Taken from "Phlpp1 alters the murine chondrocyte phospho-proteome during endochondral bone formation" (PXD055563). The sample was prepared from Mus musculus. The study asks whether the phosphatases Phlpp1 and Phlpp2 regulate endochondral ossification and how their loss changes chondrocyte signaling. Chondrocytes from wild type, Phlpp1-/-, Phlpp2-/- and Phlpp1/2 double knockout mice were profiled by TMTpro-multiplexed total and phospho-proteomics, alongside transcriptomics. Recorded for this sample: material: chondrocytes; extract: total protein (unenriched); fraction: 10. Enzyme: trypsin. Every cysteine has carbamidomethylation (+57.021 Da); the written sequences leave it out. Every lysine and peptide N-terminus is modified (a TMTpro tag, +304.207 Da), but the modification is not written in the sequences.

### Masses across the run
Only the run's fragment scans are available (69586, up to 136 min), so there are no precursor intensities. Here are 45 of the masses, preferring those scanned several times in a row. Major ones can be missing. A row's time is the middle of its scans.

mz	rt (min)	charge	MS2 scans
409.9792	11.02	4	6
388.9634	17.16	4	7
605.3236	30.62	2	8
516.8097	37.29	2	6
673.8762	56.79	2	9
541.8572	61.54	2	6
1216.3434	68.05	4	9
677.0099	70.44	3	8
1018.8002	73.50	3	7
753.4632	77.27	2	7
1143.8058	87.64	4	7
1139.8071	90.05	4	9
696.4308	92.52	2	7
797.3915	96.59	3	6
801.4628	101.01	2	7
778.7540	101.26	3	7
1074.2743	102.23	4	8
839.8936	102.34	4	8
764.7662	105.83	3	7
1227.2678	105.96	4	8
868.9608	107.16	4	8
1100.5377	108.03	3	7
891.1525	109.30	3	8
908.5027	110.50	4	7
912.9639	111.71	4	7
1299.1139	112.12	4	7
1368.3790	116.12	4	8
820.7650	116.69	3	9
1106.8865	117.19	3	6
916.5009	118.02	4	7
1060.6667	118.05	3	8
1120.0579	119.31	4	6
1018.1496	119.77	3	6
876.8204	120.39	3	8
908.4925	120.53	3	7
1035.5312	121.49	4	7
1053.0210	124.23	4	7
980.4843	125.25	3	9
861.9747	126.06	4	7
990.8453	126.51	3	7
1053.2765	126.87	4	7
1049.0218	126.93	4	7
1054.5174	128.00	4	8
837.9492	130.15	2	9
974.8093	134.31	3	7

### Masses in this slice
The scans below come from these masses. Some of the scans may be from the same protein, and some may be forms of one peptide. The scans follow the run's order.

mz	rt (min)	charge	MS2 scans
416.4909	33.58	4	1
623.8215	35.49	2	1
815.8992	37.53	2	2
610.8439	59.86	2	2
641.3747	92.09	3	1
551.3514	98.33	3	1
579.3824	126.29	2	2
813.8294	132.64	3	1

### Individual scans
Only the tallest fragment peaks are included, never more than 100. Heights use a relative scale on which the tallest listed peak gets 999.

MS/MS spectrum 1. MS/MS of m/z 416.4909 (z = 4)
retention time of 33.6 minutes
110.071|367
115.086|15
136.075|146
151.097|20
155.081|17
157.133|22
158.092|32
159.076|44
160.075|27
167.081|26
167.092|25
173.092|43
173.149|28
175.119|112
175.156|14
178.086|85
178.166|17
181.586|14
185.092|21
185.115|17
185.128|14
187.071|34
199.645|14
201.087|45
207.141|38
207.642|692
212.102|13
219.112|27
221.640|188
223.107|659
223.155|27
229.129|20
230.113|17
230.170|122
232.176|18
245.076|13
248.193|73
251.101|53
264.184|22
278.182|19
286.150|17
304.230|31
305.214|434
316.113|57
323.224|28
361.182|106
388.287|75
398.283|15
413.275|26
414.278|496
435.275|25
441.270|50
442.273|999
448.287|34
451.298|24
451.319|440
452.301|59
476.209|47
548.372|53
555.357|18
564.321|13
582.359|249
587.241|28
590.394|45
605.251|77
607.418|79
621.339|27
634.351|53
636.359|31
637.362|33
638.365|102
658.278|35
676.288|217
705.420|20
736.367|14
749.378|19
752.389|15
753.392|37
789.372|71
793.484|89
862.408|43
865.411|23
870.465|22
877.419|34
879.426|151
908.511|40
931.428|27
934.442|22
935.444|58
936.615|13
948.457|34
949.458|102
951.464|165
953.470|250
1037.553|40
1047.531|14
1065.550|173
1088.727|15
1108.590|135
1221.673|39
Peak identities: 110.071 [imm. H] | 221.640 [b1 2+] | 278.182 [b2 2+] | 305.214 [tag ion] | 316.113 [int(AED)] | 414.278 [a1] | 442.273 [b1] | 451.319 [y1] | 555.357 [b2] | 590.394 [y2-NH3] | 607.418 [y2] | 705.420 [y3-NH3] | 793.484 [y4] | 870.465 [b5] | 908.511 [y5] | 1037.553 [y6] | 1108.590 [y7] | 1221.673 [y8]
Proposed peptide: HIAEDADRK
Conf.: firm, 99%
From: Tropomyosin alpha-1 chain (Tpm1, P58771)

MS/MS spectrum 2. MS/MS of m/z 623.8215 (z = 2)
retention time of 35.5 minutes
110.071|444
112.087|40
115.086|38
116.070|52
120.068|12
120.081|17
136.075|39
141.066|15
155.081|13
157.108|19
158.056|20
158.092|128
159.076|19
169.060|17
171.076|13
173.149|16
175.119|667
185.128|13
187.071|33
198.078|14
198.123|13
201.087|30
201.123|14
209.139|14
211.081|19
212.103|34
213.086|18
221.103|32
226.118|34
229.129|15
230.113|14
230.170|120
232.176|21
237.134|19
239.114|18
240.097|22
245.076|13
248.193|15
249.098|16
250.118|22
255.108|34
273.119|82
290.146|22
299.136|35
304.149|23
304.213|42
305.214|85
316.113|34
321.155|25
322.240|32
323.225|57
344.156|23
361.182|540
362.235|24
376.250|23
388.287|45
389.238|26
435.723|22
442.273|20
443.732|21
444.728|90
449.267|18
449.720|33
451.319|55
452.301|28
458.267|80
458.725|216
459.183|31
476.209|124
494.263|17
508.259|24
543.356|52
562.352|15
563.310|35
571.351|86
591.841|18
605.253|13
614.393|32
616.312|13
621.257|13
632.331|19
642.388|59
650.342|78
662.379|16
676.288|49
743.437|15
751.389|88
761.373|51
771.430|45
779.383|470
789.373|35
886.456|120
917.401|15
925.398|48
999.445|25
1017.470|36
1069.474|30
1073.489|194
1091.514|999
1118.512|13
Peak identities: 110.071 [imm. H] | 112.087 [imm. R-NH3] | 157.108 [y1-H2O] | 158.092 [y1-NH3] | 175.119 [y1] | 273.119 [y2-NH3] | 290.146 [y2] | 305.214 [tag ion] | 316.113 [int(AED)] | 344.156 [y3-NH3] | 361.182 [y3] | 443.732 [b5 2+] | 458.267 [b1] | 459.183 [y4-NH3] | 476.209 [y4] | 543.356 [a2] | 571.351 [b2] | 605.253 [y5] | 614.393 [a3] | 642.388 [b3] | 676.288 [y6] | 743.437 [a4] | 771.430 [b4] | 789.373 [y7] | 886.456 [b5]
Proposed peptide: H(+15.99)IAEDADR
Conf.: good, 90%
From: Tropomyosin alpha-1 chain (Tpm1, P58771)

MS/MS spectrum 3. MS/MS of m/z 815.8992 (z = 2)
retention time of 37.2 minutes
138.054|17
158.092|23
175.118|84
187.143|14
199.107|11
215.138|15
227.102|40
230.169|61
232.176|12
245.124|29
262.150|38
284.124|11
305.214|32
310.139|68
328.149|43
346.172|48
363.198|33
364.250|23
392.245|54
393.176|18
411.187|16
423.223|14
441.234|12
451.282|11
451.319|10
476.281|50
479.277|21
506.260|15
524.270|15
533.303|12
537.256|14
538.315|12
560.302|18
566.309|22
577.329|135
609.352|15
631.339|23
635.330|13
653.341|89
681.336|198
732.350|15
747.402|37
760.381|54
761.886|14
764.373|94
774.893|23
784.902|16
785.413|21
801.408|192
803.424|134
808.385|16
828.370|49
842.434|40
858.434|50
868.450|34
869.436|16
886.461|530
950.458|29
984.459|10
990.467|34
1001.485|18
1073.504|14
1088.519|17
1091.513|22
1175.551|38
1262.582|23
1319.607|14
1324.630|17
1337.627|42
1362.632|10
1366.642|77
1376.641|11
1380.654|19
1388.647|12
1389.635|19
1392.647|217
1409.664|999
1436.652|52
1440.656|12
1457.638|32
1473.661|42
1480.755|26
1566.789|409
Peak identities: 158.092 [y1-NH3] | 175.118 [y1] | 245.124 [y2-NH3] | 262.150 [y2] | 305.214 [tag ion] | 310.139 [int(PET-H2O)] | 328.149 [int(PET)] | 346.172 [y3-NH3] | 363.198 [y3] | 364.250 [a1] | 392.245 [b1] | 441.234 [int(PETI)] | 451.282 [a2] | 476.281 [y4] | 479.277 [b2] | 538.315 [a3] | 560.302 [y5-NH3] | 566.309 [b3] | 577.329 [y5] | 653.341 [a4] | 681.336 [b4] | 764.373 [b5-CH4SO] | 785.413 [y7-H2O] | 803.424 [y7] | 828.370 [b5] | 886.461 [y8-CH4SO] | 950.458 [y8] | 990.467 [b7-CH4SO] | 1001.485 [y9-CH4SO] | 1088.519 [y10-CH4SO] | 1091.513 [b8-CH4SO] | 1175.551 [y11-CH4SO]
Proposed peptide: SSSDM(+15.99)PETITSR
Conf.: firm, 99%
From: Signal peptide peptidase (Hm13, Q9D8V0)

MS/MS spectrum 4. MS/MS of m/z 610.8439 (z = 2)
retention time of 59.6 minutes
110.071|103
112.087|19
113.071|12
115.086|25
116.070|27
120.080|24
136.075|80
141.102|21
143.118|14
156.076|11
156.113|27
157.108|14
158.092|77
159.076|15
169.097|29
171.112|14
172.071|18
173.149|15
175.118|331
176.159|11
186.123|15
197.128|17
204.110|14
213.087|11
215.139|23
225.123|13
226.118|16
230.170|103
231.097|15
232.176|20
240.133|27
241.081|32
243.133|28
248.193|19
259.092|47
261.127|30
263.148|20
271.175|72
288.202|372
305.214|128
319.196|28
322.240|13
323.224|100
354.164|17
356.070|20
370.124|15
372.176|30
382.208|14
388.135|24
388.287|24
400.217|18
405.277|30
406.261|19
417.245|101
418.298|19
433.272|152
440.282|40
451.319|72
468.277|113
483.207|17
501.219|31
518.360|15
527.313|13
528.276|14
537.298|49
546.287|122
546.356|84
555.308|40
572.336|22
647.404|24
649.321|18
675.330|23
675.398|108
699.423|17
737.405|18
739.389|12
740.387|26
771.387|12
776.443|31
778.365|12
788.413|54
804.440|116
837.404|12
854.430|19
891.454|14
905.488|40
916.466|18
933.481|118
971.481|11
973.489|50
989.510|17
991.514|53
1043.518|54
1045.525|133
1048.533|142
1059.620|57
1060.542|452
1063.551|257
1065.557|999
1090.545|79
Peak identities: 112.087 [imm. R-NH3] | 157.108 [y1-H2O] | 158.092 [y1-NH3] | 175.118 [y1] | 271.175 [y2-NH3] | 288.202 [y2] | 305.214 [tag ion] | 354.164 [int(LEE-H2O)] | 370.124 [int(EEE-H2O)] | 372.176 [int(LEE)] | 388.135 [int(EEE)] | 400.217 [y3-NH3] | 405.277 [a1] | 417.245 [y3] | 433.272 [b1] | 501.219 [int(LEEE)] | 518.360 [a2] | 528.276 [y4-H2O] | 546.287 [y4] | 546.356 [b2] | 647.404 [a3] | 675.330 [y5] | 675.398 [b3] | 771.387 [y6-NH3] | 776.443 [a4] | 788.413 [y6] | 804.440 [b4] | 905.488 [a5] | 933.481 [b5]
Proposed peptide: QLEEELR
Conf.: firm, 99%
From: a variant or close relative of Tropomyosin alpha-1 chain (Tpm1, P58771)

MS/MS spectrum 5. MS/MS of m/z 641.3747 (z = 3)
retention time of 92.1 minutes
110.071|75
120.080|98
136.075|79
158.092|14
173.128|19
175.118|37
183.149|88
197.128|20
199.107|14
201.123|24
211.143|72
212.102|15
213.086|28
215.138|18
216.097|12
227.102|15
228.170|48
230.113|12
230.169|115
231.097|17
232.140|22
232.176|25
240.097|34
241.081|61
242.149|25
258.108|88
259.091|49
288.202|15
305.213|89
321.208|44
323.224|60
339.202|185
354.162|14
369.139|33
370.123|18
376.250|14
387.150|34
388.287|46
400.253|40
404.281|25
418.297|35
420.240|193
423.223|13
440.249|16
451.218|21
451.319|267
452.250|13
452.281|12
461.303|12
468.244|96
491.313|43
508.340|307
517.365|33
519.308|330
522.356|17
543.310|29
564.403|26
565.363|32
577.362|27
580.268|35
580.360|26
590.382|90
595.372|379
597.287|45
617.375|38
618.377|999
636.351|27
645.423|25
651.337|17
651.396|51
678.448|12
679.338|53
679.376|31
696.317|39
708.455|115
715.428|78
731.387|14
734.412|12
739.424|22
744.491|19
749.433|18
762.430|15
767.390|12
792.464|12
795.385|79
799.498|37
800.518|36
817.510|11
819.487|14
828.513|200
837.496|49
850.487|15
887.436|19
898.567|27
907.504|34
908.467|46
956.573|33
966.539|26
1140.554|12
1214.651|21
Peak identities: 173.128 [int(LS-CO)] | 183.149 [int(PL-CO)] | 197.128 [int(VP)] | 201.123 [int(LS)] | 211.143 [int(PL)] | 230.113 [int(QE-CO)] | 231.097 [int(EE-CO)] | 240.097 [int(QE-H2O)] | 241.081 [int(EE-H2O)] | 242.149 [int(LQ)] | 258.108 [int(QE)] | 259.091 [int(EE)] | 305.213 [tag ion] | 339.202 [int(PLQ)] | 369.139 [int(QEE-H2O)] | 387.150 [int(QEE)] | 420.240 [b1] | 451.319 [y1] | 468.244 [int(PLQE)] | 491.313 [a2] | 508.340 [y2] | 519.308 [b2] | 577.362 [y3-H2O] | 590.382 [a3] | 595.372 [y3] | 597.287 [int(PLQEE)] | 618.377 [b3] | 708.455 [y4] | 715.428 [b4] | 800.518 [a5] | 819.487 [y5-H2O] | 828.513 [b5] | 837.496 [y5] | 956.573 [b6] | 966.539 [y6] | 1214.651 [b8]
Proposed peptide: DVVPLQEELSGK
Conf.: firm, 99%
From: FYVE and coiled-coil domain-containing protein 1 (Fyco1, Q8VDC1)

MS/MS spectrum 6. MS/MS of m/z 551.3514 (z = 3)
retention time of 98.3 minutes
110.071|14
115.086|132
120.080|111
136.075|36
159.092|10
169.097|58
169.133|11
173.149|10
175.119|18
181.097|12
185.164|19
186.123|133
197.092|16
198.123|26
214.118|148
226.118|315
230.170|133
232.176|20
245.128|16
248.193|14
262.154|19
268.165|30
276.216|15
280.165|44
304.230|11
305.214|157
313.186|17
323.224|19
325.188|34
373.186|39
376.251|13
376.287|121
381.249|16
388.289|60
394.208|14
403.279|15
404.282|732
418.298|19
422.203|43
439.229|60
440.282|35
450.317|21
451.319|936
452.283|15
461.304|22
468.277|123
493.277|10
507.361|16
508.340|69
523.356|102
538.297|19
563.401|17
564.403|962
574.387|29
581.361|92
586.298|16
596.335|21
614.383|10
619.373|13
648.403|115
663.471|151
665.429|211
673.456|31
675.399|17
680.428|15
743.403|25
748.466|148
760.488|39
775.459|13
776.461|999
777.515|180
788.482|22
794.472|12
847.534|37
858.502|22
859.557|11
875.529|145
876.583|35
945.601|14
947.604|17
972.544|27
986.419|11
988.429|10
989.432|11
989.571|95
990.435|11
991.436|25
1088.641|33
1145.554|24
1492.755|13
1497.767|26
Peak identities: 120.080 [imm. F] | 186.123 [int(VN-CO)] | 198.123 [int(PQ-CO)] | 214.118 [int(VN)] | 226.118 [int(PQ)] | 245.128 [int(FP)] | 305.214 [tag ion] | 313.186 [int(VNV)] | 325.188 [int(PQV)] | 373.186 [int(FPQ)] | 376.287 [a1] | 404.282 [b1] | 439.229 [int(PQVN)] | 451.319 [y1] | 523.356 [a2] | 538.297 [int(PQVNV)] | 564.403 [y2] | 648.403 [b3] | 663.471 [y3] | 748.466 [a4] | 760.488 [y4-NH3] | 776.461 [b4] | 777.515 [y4] | 847.534 [a5] | 858.502 [b5-NH3] | 859.557 [y5-NH3] | 875.529 [b5] | 876.583 [y5] | 972.544 [b6-NH3] | 989.571 [b6] | 1088.641 [b7]
Proposed peptide: VFPQVNVIK
Conf.: firm, 99%
From: Alpha-N-acetylglucosaminidase (Naglu, O88325)

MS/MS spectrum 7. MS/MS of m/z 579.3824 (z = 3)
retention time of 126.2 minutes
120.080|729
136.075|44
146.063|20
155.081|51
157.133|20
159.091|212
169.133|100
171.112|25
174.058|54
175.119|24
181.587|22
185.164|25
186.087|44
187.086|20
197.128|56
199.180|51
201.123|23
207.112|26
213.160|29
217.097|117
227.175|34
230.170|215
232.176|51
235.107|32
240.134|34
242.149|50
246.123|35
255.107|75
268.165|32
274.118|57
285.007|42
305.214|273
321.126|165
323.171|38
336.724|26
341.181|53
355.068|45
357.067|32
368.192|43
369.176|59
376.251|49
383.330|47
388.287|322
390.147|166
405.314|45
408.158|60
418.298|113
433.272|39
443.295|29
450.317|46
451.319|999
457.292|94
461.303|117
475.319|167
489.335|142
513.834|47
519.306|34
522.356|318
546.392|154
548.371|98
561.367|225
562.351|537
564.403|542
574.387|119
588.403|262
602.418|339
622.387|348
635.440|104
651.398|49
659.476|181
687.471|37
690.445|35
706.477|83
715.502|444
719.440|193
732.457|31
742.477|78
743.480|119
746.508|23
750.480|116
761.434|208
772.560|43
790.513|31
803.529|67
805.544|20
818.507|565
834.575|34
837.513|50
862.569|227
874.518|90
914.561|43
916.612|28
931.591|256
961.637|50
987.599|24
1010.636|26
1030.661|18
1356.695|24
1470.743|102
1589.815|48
Peak identities: 120.080 [imm. F] | 305.214 [tag ion] | 418.298 [b1] | 451.319 [y1] | 475.319 [b2] | 522.356 [y2] | 622.387 [b3] | 635.440 [y3] | 706.477 [y4] | 719.440 [b4] | 790.513 [a5] | 805.544 [y5] | 818.507 [b5] | 931.591 [b6] | 1030.661 [b7]
Proposed peptide: IGFPVLVALAK
Conf.: firm, 99%
From: Signal peptide peptidase (Hm13, Q9D8V0)

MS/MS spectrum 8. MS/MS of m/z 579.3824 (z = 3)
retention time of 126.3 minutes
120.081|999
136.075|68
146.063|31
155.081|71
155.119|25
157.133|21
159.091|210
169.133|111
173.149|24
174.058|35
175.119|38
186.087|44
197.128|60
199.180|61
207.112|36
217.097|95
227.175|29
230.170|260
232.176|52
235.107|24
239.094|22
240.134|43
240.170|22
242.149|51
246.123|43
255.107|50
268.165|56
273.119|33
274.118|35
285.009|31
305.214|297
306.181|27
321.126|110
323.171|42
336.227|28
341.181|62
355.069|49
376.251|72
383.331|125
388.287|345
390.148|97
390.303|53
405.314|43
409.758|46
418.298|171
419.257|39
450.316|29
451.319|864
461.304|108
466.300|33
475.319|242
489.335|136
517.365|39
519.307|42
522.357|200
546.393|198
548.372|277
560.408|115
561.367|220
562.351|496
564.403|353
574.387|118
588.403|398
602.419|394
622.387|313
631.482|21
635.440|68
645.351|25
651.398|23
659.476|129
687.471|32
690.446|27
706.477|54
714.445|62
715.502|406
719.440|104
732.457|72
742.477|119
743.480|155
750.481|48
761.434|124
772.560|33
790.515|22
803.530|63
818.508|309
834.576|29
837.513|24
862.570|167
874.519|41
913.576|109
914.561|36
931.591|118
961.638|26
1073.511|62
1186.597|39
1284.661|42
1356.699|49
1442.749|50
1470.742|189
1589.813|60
The same precursor as scan 7 and at about the same time. Shared peaks include scan 7's b3, b4, b5, b6, y1, y2, y3 and y4.
Peak identities: 120.081 [imm. F] | 305.214 [tag ion] | 390.303 [a1] | 418.298 [b1] | 451.319 [y1] | 475.319 [b2] | 522.357 [y2] | 622.387 [b3] | 635.440 [y3] | 706.477 [y4] | 719.440 [b4] | 790.515 [a5] | 818.508 [b5] | 913.576 [b6-H2O] | 931.591 [b6]
Proposed peptide: IGFPVLVALAK
Conf.: firm, 99%
From: Signal peptide peptidase (Hm13, Q9D8V0)

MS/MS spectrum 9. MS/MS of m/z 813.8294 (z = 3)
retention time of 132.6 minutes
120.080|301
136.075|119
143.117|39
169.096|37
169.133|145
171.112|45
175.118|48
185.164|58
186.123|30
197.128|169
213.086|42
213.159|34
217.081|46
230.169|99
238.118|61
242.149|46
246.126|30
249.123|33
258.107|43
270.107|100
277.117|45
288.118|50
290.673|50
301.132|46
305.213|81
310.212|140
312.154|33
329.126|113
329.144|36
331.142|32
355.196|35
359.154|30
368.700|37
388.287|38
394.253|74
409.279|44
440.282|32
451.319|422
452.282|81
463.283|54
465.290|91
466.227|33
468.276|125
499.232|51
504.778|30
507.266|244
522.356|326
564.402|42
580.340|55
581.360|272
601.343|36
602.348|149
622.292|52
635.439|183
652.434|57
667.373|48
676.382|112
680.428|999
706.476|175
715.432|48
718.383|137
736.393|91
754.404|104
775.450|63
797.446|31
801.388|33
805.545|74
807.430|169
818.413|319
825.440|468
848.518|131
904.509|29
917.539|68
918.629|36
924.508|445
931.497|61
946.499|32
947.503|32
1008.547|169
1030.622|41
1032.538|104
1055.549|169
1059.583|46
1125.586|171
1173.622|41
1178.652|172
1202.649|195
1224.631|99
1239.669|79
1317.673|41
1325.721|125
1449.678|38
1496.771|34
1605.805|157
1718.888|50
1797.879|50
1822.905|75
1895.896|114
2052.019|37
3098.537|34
Compared with scan 7, this peptide measures about 703.34 Da heavier. Shared peaks include scan 7's y1, y2, y3, y4 and y5. Shifted by that mass: scan 7's b2 to 1178.652 (b8 here), b3 to 1325.721 (b9 here).
Peak identities: 120.080 [imm. F] | 136.075 [imm. Y] | 305.213 [tag ion] | 310.212 [int(LVP)] | 329.126 [int(PAC)] | 331.142 [int(CIG)] | 409.279 [int(PVLV)] | 440.282 [a1] | 451.319 [y1] | 468.276 [b1] | 499.232 [int(PACIG)] | 522.356 [y2] | 581.360 [b2] | 635.439 [y3] | 652.434 [a3] | 680.428 [b3] | 706.476 [y4] | 805.545 [y5] | 848.518 [b5] | 918.629 [y6] | 1008.547 [b6] | 1178.652 [b8] | 1325.721 [b9]
Proposed peptide: YLVPACIGFPVLVALAK
Conf.: firm, 99%
From: Signal peptide peptidase (Hm13, Q9D8V0)

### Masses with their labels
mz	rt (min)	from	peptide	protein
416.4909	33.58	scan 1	HIAEDADRK	Tpm1
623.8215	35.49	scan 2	H(+15.99)IAEDADR	Tpm1
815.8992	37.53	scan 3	SSSDM(+15.99)PETITSR	Hm13
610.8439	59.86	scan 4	QLEEELR	a variant or close relative of Tpm1
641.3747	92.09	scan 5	DVVPLQEELSGK	Fyco1
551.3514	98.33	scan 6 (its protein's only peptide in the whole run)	VFPQVNVIK	Naglu (rests on one peptide)
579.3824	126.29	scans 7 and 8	IGFPVLVALAK	Hm13
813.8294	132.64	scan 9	YLVPACIGFPVLVALAK	Hm13

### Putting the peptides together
- Scans 1, 2 and 4: 3 peptides of Tropomyosin alpha-1 chain (Tpm1, P58771) or of its close relatives.
- Scans 3, 7, 8 and 9: 3 peptides of Signal peptide peptidase (Hm13, Q9D8V0). These scans cover residues 62-73 and 321-337 of its 378 residues.